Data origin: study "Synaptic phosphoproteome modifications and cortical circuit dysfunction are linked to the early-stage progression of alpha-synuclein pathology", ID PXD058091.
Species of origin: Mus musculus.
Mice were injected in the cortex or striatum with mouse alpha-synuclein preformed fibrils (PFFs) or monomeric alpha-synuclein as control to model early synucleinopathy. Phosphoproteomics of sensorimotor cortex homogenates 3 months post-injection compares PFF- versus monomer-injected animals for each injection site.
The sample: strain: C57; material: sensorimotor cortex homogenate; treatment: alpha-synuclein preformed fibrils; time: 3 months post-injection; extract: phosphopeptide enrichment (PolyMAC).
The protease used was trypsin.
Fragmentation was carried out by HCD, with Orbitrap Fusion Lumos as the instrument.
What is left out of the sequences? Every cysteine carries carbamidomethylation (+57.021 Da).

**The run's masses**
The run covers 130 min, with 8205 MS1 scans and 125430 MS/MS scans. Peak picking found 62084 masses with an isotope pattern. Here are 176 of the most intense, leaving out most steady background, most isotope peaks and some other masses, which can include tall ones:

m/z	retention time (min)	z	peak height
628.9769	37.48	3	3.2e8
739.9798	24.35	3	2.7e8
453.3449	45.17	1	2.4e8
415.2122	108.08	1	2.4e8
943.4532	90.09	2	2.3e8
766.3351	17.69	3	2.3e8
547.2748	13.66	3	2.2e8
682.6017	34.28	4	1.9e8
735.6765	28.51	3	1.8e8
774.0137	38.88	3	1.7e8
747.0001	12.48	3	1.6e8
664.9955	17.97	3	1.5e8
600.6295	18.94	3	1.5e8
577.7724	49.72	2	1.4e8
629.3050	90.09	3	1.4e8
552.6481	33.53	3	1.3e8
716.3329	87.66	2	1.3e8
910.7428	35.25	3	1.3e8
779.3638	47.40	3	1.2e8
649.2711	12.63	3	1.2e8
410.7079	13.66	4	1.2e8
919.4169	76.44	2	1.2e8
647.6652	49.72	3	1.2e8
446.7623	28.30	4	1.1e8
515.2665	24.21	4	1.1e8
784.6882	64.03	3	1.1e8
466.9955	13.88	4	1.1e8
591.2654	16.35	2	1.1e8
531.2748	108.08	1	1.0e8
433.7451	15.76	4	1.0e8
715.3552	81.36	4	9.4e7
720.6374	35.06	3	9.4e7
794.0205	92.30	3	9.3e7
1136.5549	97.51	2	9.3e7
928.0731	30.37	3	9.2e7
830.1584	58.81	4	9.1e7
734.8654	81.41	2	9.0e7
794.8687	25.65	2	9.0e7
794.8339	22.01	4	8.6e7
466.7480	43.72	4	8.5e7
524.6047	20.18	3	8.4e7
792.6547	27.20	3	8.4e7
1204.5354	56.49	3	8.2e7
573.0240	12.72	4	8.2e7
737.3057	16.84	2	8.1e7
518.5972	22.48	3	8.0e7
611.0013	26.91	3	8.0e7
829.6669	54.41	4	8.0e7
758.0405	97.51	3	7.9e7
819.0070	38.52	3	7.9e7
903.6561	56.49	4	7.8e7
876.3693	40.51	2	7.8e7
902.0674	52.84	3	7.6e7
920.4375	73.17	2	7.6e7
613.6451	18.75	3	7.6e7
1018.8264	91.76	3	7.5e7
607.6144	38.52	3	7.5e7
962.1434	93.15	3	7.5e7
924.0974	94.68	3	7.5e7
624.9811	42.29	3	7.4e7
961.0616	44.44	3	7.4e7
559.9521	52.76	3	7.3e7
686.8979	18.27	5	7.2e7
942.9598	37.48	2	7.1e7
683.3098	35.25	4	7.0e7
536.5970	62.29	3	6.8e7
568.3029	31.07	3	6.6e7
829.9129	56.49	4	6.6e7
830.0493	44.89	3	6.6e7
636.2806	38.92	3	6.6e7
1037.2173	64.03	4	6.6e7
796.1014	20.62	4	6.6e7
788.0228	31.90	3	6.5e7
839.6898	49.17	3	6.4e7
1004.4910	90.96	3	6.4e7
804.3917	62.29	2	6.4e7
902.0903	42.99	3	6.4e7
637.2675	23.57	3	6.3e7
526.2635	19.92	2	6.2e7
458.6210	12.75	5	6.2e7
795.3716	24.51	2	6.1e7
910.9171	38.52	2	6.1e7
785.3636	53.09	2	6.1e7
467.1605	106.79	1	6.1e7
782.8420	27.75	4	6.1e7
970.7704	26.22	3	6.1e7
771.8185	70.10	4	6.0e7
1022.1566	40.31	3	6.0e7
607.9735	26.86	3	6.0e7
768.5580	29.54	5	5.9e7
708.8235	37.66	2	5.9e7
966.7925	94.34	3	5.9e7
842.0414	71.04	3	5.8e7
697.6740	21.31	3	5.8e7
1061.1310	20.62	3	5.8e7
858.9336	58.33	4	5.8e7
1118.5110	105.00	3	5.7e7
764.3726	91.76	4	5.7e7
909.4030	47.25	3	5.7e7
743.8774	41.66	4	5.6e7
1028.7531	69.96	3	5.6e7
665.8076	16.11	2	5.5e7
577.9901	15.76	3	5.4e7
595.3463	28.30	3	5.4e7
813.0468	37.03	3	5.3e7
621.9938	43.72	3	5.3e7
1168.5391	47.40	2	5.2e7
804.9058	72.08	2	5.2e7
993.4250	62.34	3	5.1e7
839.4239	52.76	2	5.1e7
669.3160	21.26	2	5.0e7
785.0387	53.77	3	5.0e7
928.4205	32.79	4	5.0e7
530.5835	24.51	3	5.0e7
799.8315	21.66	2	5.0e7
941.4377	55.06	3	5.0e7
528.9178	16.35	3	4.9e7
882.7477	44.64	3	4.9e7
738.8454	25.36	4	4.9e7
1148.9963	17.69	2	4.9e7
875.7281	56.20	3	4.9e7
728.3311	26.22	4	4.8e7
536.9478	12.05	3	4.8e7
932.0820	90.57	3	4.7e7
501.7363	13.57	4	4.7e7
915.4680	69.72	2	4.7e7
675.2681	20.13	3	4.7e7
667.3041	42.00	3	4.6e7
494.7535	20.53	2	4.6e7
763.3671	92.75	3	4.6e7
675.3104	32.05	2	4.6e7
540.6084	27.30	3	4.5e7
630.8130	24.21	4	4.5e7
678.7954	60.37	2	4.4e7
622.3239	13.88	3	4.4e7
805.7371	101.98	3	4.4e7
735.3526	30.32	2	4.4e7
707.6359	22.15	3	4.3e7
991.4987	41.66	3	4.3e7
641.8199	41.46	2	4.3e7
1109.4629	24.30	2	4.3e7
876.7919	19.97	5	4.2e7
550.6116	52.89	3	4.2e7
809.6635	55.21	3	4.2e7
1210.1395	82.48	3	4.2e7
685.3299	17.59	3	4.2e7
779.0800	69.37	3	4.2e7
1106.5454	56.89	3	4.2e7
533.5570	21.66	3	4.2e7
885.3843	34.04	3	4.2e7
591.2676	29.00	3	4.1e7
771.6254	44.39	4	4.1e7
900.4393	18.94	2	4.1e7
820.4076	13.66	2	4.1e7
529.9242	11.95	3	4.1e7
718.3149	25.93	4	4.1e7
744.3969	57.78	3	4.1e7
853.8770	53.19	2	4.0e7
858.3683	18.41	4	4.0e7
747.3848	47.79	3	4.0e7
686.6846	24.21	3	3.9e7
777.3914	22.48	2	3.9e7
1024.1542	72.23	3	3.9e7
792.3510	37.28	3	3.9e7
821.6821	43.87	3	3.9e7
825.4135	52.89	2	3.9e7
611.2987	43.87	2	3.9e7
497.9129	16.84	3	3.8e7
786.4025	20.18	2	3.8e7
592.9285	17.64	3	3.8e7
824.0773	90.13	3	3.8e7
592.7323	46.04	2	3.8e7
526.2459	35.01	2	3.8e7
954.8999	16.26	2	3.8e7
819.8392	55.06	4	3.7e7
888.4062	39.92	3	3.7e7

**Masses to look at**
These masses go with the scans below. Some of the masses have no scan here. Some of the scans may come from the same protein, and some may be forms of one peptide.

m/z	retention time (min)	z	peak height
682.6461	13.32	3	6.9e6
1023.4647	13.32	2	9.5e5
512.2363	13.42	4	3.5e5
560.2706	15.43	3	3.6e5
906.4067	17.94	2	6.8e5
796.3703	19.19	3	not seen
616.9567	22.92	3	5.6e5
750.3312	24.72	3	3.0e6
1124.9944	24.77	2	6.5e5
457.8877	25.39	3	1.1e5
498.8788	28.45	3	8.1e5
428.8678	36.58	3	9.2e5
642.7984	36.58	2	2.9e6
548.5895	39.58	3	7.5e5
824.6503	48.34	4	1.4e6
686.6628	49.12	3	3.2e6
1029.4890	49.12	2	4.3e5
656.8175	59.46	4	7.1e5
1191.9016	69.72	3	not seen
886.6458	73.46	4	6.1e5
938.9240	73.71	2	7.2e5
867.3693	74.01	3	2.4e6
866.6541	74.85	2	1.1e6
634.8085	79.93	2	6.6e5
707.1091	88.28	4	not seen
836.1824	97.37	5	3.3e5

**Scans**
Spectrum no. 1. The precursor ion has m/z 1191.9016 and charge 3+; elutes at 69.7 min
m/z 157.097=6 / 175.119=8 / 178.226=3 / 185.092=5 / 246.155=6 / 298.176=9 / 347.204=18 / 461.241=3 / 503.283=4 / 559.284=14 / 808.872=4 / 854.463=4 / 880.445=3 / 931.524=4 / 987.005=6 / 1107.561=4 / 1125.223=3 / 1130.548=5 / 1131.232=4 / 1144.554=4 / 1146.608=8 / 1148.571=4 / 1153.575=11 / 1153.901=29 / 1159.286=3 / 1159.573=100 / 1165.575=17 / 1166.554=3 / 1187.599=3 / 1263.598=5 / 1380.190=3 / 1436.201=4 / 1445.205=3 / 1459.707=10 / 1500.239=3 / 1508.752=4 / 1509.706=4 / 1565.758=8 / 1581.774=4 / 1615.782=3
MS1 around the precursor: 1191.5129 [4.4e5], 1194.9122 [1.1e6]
Assigned peaks:
y1 +R 175.119
y2 +A 246.155
y3 +T 347.204
y5 +PD 559.284
b2 +SP 185.092
b3 +L 298.176
b4 +Y 461.241
y12-H3PO4 1166.554
y13-H3PO4 1263.598
b30-H3PO4^2+ 1615.782
a2 157.097
Possible identities:
1. SPLYQECLLAEAEGRPLREPGSSHLGS[Phospho]PDTAR, 0.75
2. SPLYQECLLAEAEGRPLREPGSS[Phospho]HLGSPDTAR, 0.05
3. SPLYQECLLAEAEGRPLREPGS[Phospho]SHLGSPDTAR, 0.05
These differ only in where the modification sits.
From: Regulator of G-protein signaling 14 (Rgs14, P97492)

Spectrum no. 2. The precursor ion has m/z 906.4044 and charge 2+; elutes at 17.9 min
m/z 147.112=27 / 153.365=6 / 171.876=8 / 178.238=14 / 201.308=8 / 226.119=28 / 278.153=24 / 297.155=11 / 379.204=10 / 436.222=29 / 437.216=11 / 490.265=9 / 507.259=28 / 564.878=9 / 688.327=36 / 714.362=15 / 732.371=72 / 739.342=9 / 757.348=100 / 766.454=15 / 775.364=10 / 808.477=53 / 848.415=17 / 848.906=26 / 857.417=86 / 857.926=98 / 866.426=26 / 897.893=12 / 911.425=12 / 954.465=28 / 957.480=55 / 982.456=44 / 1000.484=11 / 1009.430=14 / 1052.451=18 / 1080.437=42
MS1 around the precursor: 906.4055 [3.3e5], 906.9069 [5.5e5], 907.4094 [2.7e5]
Assigned peaks:
y1 +K 147.112
y2 +M 278.153
y3 +T 379.204
y4 +G 436.222
y5 +A 507.259
y7 +PQ 732.371
y10 +PGA 957.480
b6 688.327
b10 1080.437
y7-H2O 714.362
b7-H3PO4 757.348
b9-H3PO4 911.425
b10-H3PO4 982.456
precursor-H3PO4^2+ 857.417
precursor-NH3^2+ 897.893
int. PQ 226.119
int. APQ 297.155
precursor-H3PO4^2+ isotope 857.926
Possible identities:
1. LSSERDS[Phospho]PGAPQAGTMK, 0.98
From: Glutamate-rich protein 5 (Erich5, Q8K0S2)

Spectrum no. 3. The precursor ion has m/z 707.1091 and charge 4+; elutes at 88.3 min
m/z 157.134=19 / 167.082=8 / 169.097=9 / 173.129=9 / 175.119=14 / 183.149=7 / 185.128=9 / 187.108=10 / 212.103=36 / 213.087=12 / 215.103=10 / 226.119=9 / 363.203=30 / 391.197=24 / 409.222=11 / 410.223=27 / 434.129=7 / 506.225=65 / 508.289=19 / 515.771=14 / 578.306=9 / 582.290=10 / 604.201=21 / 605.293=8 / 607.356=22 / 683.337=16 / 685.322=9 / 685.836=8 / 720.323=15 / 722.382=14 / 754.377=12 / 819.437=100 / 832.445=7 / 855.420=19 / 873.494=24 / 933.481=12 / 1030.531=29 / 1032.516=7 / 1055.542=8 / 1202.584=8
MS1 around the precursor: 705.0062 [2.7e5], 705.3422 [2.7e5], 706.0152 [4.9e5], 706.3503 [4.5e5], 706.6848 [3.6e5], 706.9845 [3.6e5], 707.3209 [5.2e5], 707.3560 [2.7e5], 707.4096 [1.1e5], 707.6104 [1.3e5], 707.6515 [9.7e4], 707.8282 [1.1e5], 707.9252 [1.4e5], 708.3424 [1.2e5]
Assigned peaks:
y5 582.290
y6 +T 683.337
y7 +A 754.377
y8 +T 855.420
y10 +SL 1055.542
b2 +AL 185.128
a2 157.134
Possible identities:
1. ALLDVLQRPLS[Phospho]PGNSESLTATANYSK, 0.50
2. ALLDVLQRPLSPGNS[Phospho]ESLTATANYSK, 0.05
These differ only in where the modification sits.
From: Kalirin (Kalrn, A2CG49), if the peptide is right

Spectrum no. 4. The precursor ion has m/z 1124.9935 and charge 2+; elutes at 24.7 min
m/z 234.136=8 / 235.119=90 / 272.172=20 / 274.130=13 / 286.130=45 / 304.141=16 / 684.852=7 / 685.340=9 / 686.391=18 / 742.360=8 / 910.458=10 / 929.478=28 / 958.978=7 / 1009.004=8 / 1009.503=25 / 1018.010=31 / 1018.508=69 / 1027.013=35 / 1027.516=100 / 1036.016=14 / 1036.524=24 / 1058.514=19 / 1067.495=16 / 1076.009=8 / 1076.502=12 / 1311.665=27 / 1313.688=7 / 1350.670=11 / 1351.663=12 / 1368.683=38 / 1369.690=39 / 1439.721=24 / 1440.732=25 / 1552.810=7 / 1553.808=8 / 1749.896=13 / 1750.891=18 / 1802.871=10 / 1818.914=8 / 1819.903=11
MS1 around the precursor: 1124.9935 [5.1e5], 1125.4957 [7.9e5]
Assigned peaks:
y2 +PR 272.172
y6 686.391
y9 +GGE 929.478
y10 +E 1058.514
y13 +PGV 1311.665
y14 +G 1368.683
y14^2+ 684.852
y15 +A 1439.721
y16 +L 1552.810
b2 +HP 235.119
y14-H2O 1350.670
y14-NH3 1351.663
y18-H3PO4 1749.896
b3-H3PO4 304.141
precursor-H3PO4^2+ 1076.009
precursor-H3PO4^2+ isotope 1076.502
y14 isotope 1369.690
y15 isotope 1440.732
y16 isotope 1553.808
y18-H3PO4 isotope 1750.891
Possible identities:
1. HPS[Phospho]S[Phospho]QLAGPGVEGGEGTQKPR, 0.99
From: Proline-rich transmembrane protein 2 (Prrt2, E9PUL5)

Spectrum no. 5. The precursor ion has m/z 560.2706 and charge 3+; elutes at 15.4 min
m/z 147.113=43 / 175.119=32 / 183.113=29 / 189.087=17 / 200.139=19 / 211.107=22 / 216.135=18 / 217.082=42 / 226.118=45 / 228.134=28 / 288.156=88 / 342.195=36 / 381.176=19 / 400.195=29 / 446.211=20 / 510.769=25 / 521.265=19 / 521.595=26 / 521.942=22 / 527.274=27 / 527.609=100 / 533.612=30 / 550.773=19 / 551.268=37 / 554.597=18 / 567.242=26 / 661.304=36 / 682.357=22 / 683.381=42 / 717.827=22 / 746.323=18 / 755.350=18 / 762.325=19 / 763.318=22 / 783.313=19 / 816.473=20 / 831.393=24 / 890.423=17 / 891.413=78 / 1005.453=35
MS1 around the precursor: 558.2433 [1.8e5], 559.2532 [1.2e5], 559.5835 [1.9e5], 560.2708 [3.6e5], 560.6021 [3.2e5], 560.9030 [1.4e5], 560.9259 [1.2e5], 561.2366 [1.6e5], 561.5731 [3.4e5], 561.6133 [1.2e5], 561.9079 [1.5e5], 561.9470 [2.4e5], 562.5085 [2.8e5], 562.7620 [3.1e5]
Assigned peaks:
y1 +K 147.113
y6 683.381
y6^2+ 342.195
b6 783.313
b9^2+ +NVH 567.242
y2-H2O 200.139
b7-H3PO4^2+ 400.195
precursor-H3PO4^3+ 527.609
precursor-NH3^3+ 554.597
Possible identities:
1. RTS[Phospho]TQENVHLSQAK, 0.40
2. RTST[Phospho]QENVHLSQAK, 0.25
3. RT[Phospho]STQENVHLSQAK, 0.20
These differ only in where the modification sits.
From: Membrane-bound glycerophospholipid O-acyltransferase 2 (Mboat2, Q8R3I2)

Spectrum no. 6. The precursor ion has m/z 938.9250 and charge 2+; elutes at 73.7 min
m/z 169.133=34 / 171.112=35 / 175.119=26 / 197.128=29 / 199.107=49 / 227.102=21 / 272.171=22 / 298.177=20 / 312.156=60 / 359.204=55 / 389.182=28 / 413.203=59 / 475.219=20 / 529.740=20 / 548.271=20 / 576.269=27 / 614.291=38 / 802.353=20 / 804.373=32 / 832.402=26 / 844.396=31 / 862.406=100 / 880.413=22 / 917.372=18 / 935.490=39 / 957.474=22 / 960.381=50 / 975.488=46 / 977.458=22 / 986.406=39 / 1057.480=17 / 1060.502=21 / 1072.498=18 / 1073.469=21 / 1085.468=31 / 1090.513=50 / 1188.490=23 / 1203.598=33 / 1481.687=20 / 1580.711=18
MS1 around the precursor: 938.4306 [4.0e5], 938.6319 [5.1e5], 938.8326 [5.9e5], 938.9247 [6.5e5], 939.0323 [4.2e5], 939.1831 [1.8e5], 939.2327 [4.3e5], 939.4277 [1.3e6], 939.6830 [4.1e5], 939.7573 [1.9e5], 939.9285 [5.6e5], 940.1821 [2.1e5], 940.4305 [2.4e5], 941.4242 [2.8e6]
Assigned peaks:
y1 +R 175.119
y3 +PS 359.204
y8 960.381
y9 +L 1073.469
y10 +D 1188.490
b2 +TP 199.107
b3 +V 298.177
b4 +D 413.203
b5 +Y 576.269
b7 +ID 804.373
y8-H3PO4 862.406
y9-H3PO4 975.488
y10-H3PO4 1090.513
y11-H3PO4 1203.598
y13-H3PO4 1481.687
a2 171.112
a5 548.271
int. PV-CO 169.133
int. PV 197.128
int. PVD 312.156
int. PVDY 475.219
Possible identities:
1. TPVDYIDLPYSSS[Phospho]PSR, 0.70
2. TPVDYIDLPYS[Phospho]SSPSR, 0.15
3. TPVDYIDLPYSS[Phospho]SPSR, 0.15
These differ only in where the modification sits.
From: Sorbin and SH3 domain-containing protein 1 (Sorbs1, Q62417)

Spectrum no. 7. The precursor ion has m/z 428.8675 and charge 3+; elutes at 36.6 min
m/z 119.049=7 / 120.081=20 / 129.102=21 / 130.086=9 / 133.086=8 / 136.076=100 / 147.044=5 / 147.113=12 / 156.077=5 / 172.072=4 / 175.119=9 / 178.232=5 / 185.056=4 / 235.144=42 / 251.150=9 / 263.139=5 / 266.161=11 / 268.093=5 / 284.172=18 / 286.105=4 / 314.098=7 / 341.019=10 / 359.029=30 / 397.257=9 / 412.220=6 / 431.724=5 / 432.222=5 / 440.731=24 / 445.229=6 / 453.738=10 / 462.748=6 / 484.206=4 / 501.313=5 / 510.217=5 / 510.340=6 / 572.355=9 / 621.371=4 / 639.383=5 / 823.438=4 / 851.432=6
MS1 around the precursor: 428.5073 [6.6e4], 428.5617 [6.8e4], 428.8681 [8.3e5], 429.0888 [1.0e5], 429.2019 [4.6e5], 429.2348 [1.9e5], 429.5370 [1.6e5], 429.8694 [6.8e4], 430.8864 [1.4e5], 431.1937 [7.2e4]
Assigned peaks:
y1 +K 147.113
y2 +H 284.172
y3 +L 397.257
y4 +L 510.340
y5 +E 639.383
b2 +YV 263.139
y1-H2O 129.102
y1-NH3 130.086
y2-H2O 266.161
y5-H2O 621.371
y7-H3PO4 823.438
y7-H3PO4^2+ 412.220
y8-H3PO4^2+ 462.748
a2 235.144
int. LH 251.150
immonium Y 136.076
Possible identities:
1. YVTS[Phospho]DELLHK, 0.95
From: Prickle-like protein 2 (Prickle2, Q80Y24)

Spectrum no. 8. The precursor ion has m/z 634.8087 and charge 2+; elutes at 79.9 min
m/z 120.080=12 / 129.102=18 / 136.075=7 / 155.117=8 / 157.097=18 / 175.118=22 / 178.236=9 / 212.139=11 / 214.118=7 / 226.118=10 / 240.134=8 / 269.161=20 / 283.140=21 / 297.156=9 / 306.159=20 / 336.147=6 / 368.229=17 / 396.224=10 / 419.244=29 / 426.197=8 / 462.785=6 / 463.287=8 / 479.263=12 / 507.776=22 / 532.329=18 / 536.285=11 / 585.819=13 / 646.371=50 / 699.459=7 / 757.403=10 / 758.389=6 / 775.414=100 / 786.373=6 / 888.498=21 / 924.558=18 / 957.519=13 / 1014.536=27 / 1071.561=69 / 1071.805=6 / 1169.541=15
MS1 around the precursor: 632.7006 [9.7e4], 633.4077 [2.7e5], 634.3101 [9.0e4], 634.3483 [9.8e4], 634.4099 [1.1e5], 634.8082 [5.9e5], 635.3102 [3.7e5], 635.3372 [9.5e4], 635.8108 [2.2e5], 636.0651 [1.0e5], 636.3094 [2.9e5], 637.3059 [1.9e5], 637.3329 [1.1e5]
Assigned peaks:
y1 +R 175.118
y2 +M 306.159
y3 +L 419.244
y4 +L 532.329
y5 +N 646.371
y6 +E 775.414
y7 +I 888.498
y10 +GGS[Phospho] 1169.541
b2 +VG 157.097
b3 +G 214.118
y6-H2O 757.403
y6-NH3 758.389
y8-H3PO4 957.519
y8-H3PO4^2+ 479.263
y9-H3PO4 1014.536
y9-H3PO4^2+ 507.776
y10-H3PO4 1071.561
y10-H3PO4^2+ 536.285
b4-H3PO4 283.140
b5-H3PO4 396.224
a2 129.102
precursor-H3PO4^2+ 585.819
Possible identities:
1. VGGS[Phospho]IENLLMR, 0.99
From: Sorbin and SH3 domain-containing protein 1 (Sorbs1, Q62417)

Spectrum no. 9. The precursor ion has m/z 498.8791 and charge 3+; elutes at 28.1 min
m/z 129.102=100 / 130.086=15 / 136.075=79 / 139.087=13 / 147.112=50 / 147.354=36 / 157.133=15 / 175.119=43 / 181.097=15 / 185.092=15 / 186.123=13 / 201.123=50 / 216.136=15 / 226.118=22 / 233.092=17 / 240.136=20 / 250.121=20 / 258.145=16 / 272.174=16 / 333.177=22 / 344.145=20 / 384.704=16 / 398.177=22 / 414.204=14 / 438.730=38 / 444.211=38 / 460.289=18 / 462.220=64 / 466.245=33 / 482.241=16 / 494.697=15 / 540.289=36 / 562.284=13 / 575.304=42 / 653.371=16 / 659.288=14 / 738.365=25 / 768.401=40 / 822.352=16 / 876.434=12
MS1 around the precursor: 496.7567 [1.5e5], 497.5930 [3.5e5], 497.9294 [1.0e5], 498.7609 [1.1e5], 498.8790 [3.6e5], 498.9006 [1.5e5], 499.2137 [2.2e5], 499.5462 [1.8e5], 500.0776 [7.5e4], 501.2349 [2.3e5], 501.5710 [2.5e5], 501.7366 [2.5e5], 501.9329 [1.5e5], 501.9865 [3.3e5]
Assigned peaks:
y1 +K 147.112
y3 +GE 333.177
y4 +E 462.220
y5 +I 575.304
y6 +Y 738.365
b2 +SK 216.136
y1-H2O 129.102
y1-NH3 130.086
y2-H2O 258.145
y4-H2O 444.211
b4-H3PO4 414.204
b6-H3PO4 659.288
b7-H3PO4 822.352
immonium Y 136.075
Possible identities:
1. SKS[Phospho]EMNYIEGEK, 0.85
2. S[Phospho]KSEMNYIEGEK, 0.10
These differ only in where the modification sits.
From: Sorbin and SH3 domain-containing protein 1 (Sorbs1, Q62417)

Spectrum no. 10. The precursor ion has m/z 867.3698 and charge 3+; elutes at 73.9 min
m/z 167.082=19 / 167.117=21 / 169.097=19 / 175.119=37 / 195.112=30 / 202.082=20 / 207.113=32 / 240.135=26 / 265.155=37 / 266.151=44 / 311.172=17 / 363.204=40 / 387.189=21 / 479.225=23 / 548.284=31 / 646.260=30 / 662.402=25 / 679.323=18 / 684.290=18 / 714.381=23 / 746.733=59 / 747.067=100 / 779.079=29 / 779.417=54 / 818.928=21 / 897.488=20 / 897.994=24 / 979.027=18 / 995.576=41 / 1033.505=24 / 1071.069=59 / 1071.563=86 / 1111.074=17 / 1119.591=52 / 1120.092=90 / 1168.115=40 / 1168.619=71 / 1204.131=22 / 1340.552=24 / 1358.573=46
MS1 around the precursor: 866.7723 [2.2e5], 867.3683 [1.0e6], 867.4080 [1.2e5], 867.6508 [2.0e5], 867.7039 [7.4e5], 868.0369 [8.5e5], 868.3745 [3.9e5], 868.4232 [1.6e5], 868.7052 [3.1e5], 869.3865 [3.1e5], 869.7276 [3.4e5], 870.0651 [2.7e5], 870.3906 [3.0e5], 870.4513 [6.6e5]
Assigned peaks:
y2 +FV 265.155
b3 +EKE 387.189
b13 1358.573
b2-H2O 240.135
b13-H2O 1340.552
Possible identities:
1. EKEPAEGNESSEAPS[Phospho]PVNAMNSFV, 0.50
From: Neuronal cell adhesion molecule (Nrcam, Q810U4), if the peptide is right

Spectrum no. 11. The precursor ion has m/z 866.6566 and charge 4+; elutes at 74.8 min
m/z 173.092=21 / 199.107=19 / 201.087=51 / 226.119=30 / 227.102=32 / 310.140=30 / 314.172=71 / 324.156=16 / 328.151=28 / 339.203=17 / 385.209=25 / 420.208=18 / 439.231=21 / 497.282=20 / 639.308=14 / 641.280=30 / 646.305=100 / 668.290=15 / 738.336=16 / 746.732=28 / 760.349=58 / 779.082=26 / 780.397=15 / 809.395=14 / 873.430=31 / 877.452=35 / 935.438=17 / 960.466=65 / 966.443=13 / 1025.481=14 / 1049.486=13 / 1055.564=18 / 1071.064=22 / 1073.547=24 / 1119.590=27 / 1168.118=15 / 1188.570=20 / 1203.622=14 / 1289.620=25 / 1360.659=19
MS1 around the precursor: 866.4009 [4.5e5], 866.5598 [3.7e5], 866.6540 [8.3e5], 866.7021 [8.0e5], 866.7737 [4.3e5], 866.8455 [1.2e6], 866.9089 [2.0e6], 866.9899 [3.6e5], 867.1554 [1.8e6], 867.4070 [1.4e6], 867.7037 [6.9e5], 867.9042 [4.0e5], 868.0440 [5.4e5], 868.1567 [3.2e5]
Assigned peaks:
y4 420.208
y6 +PE 646.305
y7 +N 760.349
y8 +L 873.430
y9 +S 960.466
y10 +L 1073.547
y11 +D 1188.570
y12 +T 1289.620
y13 +A 1360.659
b2 +AE 201.087
b3 +L 314.172
b4 +A 385.209
b10-H3PO4 1025.481
a2 173.092
int. TP 199.107
int. PE 227.102
int. PET-H2O 310.140
int. PET 328.151
Possible identities:
1. AELAPETTET[Phospho]PVETPETVQATDLSLNPEEGSK, 0.35
2. AELAPETTETPVET[Phospho]PETVQATDLSLNPEEGSK, 0.30
3. AELAPET[Phospho]TETPVETPETVQATDLSLNPEEGSK, 0.10
4. AELAPETT[Phospho]ETPVETPETVQATDLSLNPEEGSK, 0.10
These differ only in where the modification sits.
From: Proline-rich transmembrane protein 2 (Prrt2, E9PUL5)

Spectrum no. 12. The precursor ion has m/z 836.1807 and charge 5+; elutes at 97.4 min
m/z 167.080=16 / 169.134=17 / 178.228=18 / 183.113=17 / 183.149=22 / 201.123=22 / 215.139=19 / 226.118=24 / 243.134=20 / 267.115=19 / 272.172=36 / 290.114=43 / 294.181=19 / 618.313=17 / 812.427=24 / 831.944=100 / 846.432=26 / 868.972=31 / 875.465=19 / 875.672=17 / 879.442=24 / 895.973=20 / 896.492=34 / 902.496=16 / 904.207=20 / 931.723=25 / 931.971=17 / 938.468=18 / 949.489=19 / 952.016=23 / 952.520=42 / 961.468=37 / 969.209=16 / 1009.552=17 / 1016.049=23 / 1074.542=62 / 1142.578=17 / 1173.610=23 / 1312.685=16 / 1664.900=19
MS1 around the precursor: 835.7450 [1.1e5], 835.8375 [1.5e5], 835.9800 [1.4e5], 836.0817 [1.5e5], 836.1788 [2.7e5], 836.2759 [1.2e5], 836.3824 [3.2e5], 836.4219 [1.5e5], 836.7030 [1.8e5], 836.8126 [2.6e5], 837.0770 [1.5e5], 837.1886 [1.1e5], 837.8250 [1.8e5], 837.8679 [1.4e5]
Assigned peaks: nothing assigned
Possible identities: no reliable match

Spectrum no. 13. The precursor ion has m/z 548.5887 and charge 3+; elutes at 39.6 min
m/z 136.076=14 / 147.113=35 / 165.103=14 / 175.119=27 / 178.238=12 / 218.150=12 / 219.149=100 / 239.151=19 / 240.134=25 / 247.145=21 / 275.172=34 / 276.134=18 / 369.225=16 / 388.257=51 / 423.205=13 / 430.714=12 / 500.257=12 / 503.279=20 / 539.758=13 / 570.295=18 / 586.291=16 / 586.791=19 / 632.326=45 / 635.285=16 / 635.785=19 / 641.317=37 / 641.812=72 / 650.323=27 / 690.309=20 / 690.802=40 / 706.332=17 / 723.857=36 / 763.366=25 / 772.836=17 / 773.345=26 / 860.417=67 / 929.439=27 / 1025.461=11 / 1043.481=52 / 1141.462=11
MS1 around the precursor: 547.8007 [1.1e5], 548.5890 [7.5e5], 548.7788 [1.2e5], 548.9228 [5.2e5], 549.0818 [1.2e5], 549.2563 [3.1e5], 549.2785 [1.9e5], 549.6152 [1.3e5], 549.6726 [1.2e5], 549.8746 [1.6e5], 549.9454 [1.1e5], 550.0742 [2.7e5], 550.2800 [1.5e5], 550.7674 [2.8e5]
Assigned peaks:
y1 +K 147.113
y2 +A 218.150
y3 +G 275.172
y4 +L 388.257
y5 +D 503.279
y6 +E 632.326
y7 +M 763.366
y8 +P 860.417
y8^2+ 430.714
y11^2+ +KNS[Phospho] 635.285
y13^2+ +FQ 772.836
b2 +VF 247.145
b9 1141.462
y9-H3PO4 929.439
y11-H3PO4^2+ 586.291
y12-H3PO4^2+ 650.323
y12-H2O^2+ 690.309
y12-NH3^2+ 690.802
y13-H3PO4^2+ 723.857
a2 219.149
int. FQ 276.134
y11-H3PO4^2+ isotope 586.791
y11^2+ isotope 635.785
Possible identities:
1. VFQKNS[Phospho]PMEDLGAK, 0.99
From: TBC1 domain family member 9B (Tbc1d9b, Q5SVR0)

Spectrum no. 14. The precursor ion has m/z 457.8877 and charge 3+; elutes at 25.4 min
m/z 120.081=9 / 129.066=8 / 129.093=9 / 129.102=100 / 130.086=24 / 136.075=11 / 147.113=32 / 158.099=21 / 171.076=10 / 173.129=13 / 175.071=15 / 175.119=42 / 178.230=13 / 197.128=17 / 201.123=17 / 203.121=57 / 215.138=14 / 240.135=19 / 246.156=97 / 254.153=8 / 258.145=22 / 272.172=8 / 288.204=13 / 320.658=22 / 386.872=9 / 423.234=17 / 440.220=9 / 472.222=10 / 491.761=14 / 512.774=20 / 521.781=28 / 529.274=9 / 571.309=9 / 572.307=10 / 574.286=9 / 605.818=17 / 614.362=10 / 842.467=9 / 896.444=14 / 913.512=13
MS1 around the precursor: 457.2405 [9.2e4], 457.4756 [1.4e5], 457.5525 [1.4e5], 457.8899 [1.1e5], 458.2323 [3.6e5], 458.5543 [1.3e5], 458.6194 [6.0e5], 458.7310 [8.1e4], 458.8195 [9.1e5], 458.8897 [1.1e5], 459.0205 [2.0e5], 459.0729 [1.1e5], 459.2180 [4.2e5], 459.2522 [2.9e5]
Assigned peaks: nothing assigned
Possible identities: no peptide assigned

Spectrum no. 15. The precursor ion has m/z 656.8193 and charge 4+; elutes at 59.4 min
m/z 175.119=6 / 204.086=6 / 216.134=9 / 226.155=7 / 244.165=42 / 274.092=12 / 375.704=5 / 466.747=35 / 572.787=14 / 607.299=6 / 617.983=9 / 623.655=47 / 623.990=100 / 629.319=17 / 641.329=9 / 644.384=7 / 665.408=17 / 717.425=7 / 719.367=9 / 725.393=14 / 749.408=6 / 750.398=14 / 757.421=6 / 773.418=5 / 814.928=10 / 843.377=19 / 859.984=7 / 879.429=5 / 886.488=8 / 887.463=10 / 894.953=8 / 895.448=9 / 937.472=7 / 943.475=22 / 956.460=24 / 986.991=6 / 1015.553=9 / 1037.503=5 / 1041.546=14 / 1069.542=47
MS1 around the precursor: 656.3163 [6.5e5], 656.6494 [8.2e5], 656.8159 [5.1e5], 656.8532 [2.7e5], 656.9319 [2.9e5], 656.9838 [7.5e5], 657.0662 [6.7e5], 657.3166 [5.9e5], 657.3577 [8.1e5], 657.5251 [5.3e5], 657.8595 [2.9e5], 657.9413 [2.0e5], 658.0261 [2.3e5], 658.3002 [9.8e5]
Assigned peaks:
y1 +R 175.119
y6 843.377
y7 +L 956.460
y12^2+ 757.421
y14^2+ +ME 887.463
y15-NH3^2+ 943.475
Possible identities:
1. VT[Phospho]VMPLEMEKTISKLMFDFQR via the M+1 peak, 0.20
2. DS[Phospho]KLEMEVLENLQELKDLNQR, 0.10
Different peptides fit this precursor.
From: Prickle-like protein 2 (Prickle2, Q80Y24), if the peptide is right

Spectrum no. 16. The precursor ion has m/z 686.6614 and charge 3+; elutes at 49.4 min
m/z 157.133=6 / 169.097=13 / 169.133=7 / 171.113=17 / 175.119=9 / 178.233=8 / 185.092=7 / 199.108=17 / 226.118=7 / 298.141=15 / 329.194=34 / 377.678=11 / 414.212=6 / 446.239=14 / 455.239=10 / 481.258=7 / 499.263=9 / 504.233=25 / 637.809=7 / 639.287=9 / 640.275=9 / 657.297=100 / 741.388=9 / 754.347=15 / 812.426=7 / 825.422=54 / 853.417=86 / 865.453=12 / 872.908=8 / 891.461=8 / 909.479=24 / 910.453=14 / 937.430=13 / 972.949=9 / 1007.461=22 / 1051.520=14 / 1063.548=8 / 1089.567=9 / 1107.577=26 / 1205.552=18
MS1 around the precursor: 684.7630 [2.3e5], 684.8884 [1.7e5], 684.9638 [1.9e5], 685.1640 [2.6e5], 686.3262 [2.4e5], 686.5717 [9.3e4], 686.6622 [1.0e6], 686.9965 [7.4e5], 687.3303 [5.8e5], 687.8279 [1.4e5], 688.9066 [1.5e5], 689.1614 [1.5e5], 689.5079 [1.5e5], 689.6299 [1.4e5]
Assigned peaks:
y1 +R 175.119
y3 +PG 329.194
y9 1007.461
y9^2+ 504.233
y11 +PT 1205.552
b4 414.212
b6 +QD 657.297
b7 +P 754.347
b7^2+ 377.678
b8 +V 853.417
b10 +PT 1051.520
y5-H3PO4 499.263
y7-H3PO4 741.388
y8-H3PO4 812.426
y9-H3PO4 909.479
y9-H3PO4^2+ 455.239
y11-H3PO4 1107.577
b6-H2O 639.287
b6-NH3 640.275
a8 825.422
int. PA 169.097
int. PT-CO 171.113
int. PT 199.108
int. PAE 298.141
Possible identities:
1. RAGEQDPVPTPAELTS[Phospho]PGR, 0.80
2. RAGEQDPVPTPAELT[Phospho]SPGR, 0.15
These differ only in where the modification sits.
From: Sorbin and SH3 domain-containing protein 1 (Sorbs1, Q62417)

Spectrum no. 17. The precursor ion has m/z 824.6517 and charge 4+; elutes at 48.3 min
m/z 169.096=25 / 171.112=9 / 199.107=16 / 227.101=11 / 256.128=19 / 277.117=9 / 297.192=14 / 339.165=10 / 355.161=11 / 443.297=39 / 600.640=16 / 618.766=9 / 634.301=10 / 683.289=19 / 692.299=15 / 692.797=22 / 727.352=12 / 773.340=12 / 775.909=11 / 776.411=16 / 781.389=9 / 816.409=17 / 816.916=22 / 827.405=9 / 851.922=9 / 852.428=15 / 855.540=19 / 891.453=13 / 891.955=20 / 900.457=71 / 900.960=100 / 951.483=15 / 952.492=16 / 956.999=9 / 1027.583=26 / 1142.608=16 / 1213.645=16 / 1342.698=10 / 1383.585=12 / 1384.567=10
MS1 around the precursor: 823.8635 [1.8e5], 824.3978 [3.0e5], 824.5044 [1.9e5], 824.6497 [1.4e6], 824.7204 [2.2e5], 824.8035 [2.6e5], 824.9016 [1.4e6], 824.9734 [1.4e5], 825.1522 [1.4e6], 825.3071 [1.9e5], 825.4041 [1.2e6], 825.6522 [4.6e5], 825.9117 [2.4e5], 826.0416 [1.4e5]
Assigned peaks:
y4 443.297
y8 855.540
y10 +GD 1027.583
y11 +D 1142.608
y12 +A 1213.645
y13 +E 1342.698
y16^2+ +STT 816.409
y17^2+ +A 851.922
y18^2+ +P 900.457
y18^3+ 600.640
y19^2+ +I 956.999
b2 +TP 199.107
b13 1383.585
b13^2+ 692.299
y18-H2O^2+ 891.453
y18-NH3^2+ 891.955
b4-H3PO4 355.161
b12-H2O^2+ 618.766
b13-H2O^2+ 683.289
b17-H3PO4^2+ 827.405
a2 171.112
int. PA 169.096
int. SPA 256.128
int. FE 277.117
int. KPA 297.192
b13^2+ isotope 692.797
y16^2+ isotope 816.916
y17^2+ isotope 852.428
y18^2+ isotope 900.960
Possible identities:
1. TPSS[Phospho]PSKSPASFEIPASTTEADGDGLNKPAKK, 0.40
2. TPSSPSKS[Phospho]PASFEIPASTTEADGDGLNKPAKK, 0.25
3. TPS[Phospho]SPSKSPASFEIPASTTEADGDGLNKPAKK, 0.10
4. TPSSPSKSPAS[Phospho]FEIPASTTEADGDGLNKPAKK, 0.05
These differ only in where the modification sits.
From: Transforming acidic coiled-coil-containing protein 2 (Tacc2, Q9JJG0), if the peptide is right

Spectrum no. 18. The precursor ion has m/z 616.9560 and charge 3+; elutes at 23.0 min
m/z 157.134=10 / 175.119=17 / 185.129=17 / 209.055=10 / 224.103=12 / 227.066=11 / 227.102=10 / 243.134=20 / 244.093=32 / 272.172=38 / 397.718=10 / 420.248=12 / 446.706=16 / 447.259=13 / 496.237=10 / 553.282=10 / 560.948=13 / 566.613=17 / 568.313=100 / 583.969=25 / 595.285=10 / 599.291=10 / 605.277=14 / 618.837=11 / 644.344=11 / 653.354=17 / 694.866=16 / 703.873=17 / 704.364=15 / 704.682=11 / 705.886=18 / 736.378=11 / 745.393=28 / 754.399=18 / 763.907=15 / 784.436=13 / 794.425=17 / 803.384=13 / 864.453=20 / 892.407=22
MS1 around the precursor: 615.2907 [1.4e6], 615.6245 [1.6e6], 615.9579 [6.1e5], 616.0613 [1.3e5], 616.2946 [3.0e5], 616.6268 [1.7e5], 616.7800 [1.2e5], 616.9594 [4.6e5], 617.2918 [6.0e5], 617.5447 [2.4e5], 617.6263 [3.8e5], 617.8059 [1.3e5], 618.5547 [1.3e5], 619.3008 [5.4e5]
Assigned peaks:
y4 420.248
y7 +NHI 784.436
y10^2+ +THI 568.313
y11^2+ +T 618.837
y14^2+ +TTS[Phospho] 803.384
b2 +DQ 244.093
y6-NH3 653.354
y13-H3PO4^2+ 703.873
y14-H3PO4^2+ 754.399
b2-NH3 227.066
Possible identities:
1. DQTTS[Phospho]TTHINHISSVK, 0.75
2. DQTT[Phospho]STTHINHISSVK, 0.10
These differ only in where the modification sits.
From: Protein FAM171B (Fam171b, Q14CH0)

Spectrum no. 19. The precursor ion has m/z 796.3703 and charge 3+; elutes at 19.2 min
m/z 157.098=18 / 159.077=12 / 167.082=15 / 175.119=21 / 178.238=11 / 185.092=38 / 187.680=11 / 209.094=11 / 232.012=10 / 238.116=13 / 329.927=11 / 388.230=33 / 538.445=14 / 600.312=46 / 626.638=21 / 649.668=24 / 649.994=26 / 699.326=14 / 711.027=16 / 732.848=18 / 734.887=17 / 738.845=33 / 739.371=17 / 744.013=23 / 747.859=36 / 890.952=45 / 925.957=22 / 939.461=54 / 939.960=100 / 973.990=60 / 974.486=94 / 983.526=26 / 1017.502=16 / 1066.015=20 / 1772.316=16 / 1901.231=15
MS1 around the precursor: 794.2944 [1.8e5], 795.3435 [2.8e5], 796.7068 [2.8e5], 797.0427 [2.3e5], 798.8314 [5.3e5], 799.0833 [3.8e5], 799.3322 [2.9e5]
Assigned peaks:
y1 +R 175.119
y3 +VN 388.230
y5 +PD 600.312
y9 983.526
y16^2+ 890.952
b2 +AS 159.077
y18-H3PO4^2+ 973.990
y19-H3PO4^2+ 1017.502
b3-H2O 238.116
y18-H3PO4^2+ isotope 974.486
Possible identities:
1. ASPSPS[Phospho]PSEARQEPASKPDVNR, 0.90
From: Proline-rich transmembrane protein 2 (Prrt2, E9PUL5)

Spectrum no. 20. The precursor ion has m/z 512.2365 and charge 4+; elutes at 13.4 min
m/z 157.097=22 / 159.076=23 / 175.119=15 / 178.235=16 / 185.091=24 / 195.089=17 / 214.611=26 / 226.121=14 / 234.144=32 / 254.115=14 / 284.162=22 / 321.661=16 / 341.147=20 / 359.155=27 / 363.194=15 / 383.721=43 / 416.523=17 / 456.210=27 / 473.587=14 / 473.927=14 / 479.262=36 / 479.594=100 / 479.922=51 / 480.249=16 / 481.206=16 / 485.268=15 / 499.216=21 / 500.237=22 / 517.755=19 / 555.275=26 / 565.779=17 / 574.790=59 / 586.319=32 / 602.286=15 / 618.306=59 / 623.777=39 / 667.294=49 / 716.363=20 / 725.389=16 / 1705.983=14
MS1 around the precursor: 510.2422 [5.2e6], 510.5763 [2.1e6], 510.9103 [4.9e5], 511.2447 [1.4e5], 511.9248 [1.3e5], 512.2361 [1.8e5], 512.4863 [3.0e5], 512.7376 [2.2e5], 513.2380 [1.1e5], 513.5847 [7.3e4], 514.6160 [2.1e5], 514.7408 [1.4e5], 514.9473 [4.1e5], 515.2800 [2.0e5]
Assigned peaks:
y2 +SK 234.144
y3 +E 363.194
y4 +H 500.237
y6 +PK 725.389
y8^3+ +ES[Phospho] 341.147
y10^2+ +PQ 623.777
y11^2+ +S 667.294
b2 +GT 159.076
y10-H3PO4^2+ 574.790
y11-H3PO4^2+ 618.306
y13-H3PO4^2+ 716.363
b6-H2O 499.216
int. SPV 284.162
int. PSSS 359.155
int. PSSSP 456.210
int. PSSSPV 555.275
Possible identities:
1. GTPSSSPVSPQES[Phospho]PKHESK, 0.99
From: Sorbin and SH3 domain-containing protein 1 (Sorbs1, Q62417)

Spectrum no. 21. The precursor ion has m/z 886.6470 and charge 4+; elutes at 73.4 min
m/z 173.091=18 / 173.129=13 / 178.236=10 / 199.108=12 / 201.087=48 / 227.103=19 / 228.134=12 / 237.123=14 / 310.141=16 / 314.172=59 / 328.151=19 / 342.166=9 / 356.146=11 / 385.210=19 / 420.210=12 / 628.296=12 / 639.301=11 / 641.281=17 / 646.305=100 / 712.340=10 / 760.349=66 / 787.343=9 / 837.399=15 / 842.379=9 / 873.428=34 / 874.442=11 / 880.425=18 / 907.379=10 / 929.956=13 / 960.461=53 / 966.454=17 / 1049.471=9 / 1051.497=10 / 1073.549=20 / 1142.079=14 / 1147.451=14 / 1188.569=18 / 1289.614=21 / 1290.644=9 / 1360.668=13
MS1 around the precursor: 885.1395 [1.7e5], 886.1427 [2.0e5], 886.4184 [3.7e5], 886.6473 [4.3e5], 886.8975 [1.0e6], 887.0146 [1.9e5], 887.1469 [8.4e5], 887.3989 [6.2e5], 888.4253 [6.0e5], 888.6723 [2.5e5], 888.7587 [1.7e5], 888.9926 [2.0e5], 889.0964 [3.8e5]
Assigned peaks:
y4 420.210
y6 +PE 646.305
y7 +N 760.349
y8 +L 873.428
y9 +S 960.461
y10 +L 1073.549
y11 +D 1188.569
y12 +T 1289.614
y13 +A 1360.668
b2 +AE 201.087
b3 +L 314.172
b4 +A 385.210
b7 +PET 712.340
y6-H2O 628.296
a2 173.091
int. PE-CO 199.108
int. PE 227.103
int. VQ 228.134
int. PET-H2O 310.141
int. PET 328.151
int. PEE 356.146
Possible identities:
1. AELAPETTET[Phospho]PVET[Phospho]PETVQATDLSLNPEEGSK, 0.45
2. AELAPETT[Phospho]ET[Phospho]PVETPETVQATDLSLNPEEGSK, 0.10
3. AELAPETTET[Phospho]PVETPET[Phospho]VQATDLSLNPEEGSK, 0.10
4. AELAPETT[Phospho]ETPVET[Phospho]PETVQATDLSLNPEEGSK, 0.05
These differ only in where the modification sits.
From: Proline-rich transmembrane protein 2 (Prrt2, E9PUL5), if the peptide is right

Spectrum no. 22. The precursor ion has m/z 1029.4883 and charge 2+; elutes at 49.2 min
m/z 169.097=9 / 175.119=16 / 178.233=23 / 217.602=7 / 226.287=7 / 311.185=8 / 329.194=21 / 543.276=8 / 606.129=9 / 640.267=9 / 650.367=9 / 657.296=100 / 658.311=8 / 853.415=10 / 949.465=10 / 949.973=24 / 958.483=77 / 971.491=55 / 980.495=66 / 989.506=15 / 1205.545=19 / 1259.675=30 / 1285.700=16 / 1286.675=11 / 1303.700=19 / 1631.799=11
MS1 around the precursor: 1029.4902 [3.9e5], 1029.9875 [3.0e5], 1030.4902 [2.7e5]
Assigned peaks:
y1 +R 175.119
y3 +PG 329.194
y11 1205.545
b6 657.296
b8 +PV 853.415
y3-H2O 311.185
y13-H3PO4 1303.700
b6-NH3 640.267
b16-H3PO4 1631.799
precursor-H3PO4^2+ 980.495
int. PA 169.097
Possible identities:
1. RAGEQDPVPTPAELTS[Phospho]PGR, 0.50
2. RAGEQDPVPT[Phospho]PAELTSPGR, 0.05
These differ only in where the modification sits.
From: Sorbin and SH3 domain-containing protein 1 (Sorbs1, Q62417), if the peptide is right

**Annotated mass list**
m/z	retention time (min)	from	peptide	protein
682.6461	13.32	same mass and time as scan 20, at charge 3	GTPSSSPVSPQES[Phospho]PKHESK	Sorbs1
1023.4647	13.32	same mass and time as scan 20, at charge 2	GTPSSSPVSPQES[Phospho]PKHESK	Sorbs1
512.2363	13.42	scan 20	GTPSSSPVSPQES[Phospho]PKHESK	Sorbs1
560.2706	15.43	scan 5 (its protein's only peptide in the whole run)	RTS[Phospho]TQENVHLSQAK (site uncertain)	Mboat2 (rests on one peptide)
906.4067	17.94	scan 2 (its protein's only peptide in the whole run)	LSSERDS[Phospho]PGAPQAGTMK	Erich5 (rests on one peptide)
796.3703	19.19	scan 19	ASPSPS[Phospho]PSEARQEPASKPDVNR	Prrt2
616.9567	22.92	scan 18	DQTTS[Phospho]TTHINHISSVK (site uncertain)	Fam171b
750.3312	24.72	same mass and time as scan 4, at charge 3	HPS[Phospho]S[Phospho]QLAGPGVEGGEGTQKPR	Prrt2
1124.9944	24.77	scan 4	HPS[Phospho]S[Phospho]QLAGPGVEGGEGTQKPR	Prrt2
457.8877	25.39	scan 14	unknown	-
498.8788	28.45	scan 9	SKS[Phospho]EMNYIEGEK (site uncertain)	Sorbs1
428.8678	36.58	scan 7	YVTS[Phospho]DELLHK	Prickle2
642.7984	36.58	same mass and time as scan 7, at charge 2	YVTS[Phospho]DELLHK	Prickle2
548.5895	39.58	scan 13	VFQKNS[Phospho]PMEDLGAK	Tbc1d9b
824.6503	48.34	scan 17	TPSS[Phospho]PSKSPASFEIPASTTEADGDGLNKPAKK (only a guess)	Tacc2, if the peptide is right
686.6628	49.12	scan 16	RAGEQDPVPTPAELTS[Phospho]PGR (site uncertain)	Sorbs1
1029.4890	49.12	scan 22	RAGEQDPVPTPAELTS[Phospho]PGR (only a guess)	Sorbs1, if the peptide is right
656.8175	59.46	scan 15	VT[Phospho]VMPLEMEKTISKLMFDFQR via the M+1 peak (only a guess)	Prickle2, if the peptide is right
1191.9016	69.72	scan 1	SPLYQECLLAEAEGRPLREPGSSHLGS[Phospho]PDTAR (site uncertain)	Rgs14
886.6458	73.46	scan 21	AELAPETTET[Phospho]PVET[Phospho]PETVQATDLSLNPEEGSK (only a guess)	Prrt2, if the peptide is right
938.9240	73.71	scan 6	TPVDYIDLPYSSS[Phospho]PSR (site uncertain)	Sorbs1
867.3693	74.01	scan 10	EKEPAEGNESSEAPS[Phospho]PVNAMNSFV (uncertain)	Nrcam, if the peptide is right
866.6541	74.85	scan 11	AELAPETTET[Phospho]PVETPETVQATDLSLNPEEGSK (site uncertain)	Prrt2
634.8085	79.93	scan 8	VGGS[Phospho]IENLLMR	Sorbs1
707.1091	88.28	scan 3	ALLDVLQRPLS[Phospho]PGNSESLTATANYSK (uncertain)	Kalrn, if the peptide is right
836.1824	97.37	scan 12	unknown	-

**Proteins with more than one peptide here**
- Scans 4, 11 and 19: 3 peptides of Proline-rich transmembrane protein 2 (Prrt2, E9PUL5). These scans cover residues 65-118 and 252-272 of its 346 residues. Scan 21 may belong here too.
- Scans 6, 8, 9, 16 and 20: 5 peptides of Sorbin and SH3 domain-containing protein 1 (Sorbs1, Q62417). These scans cover residues 50-68, 170-188, 268-279, 573-583 and 1189-1204 of its 1290 residues. Scan 22 may belong here too.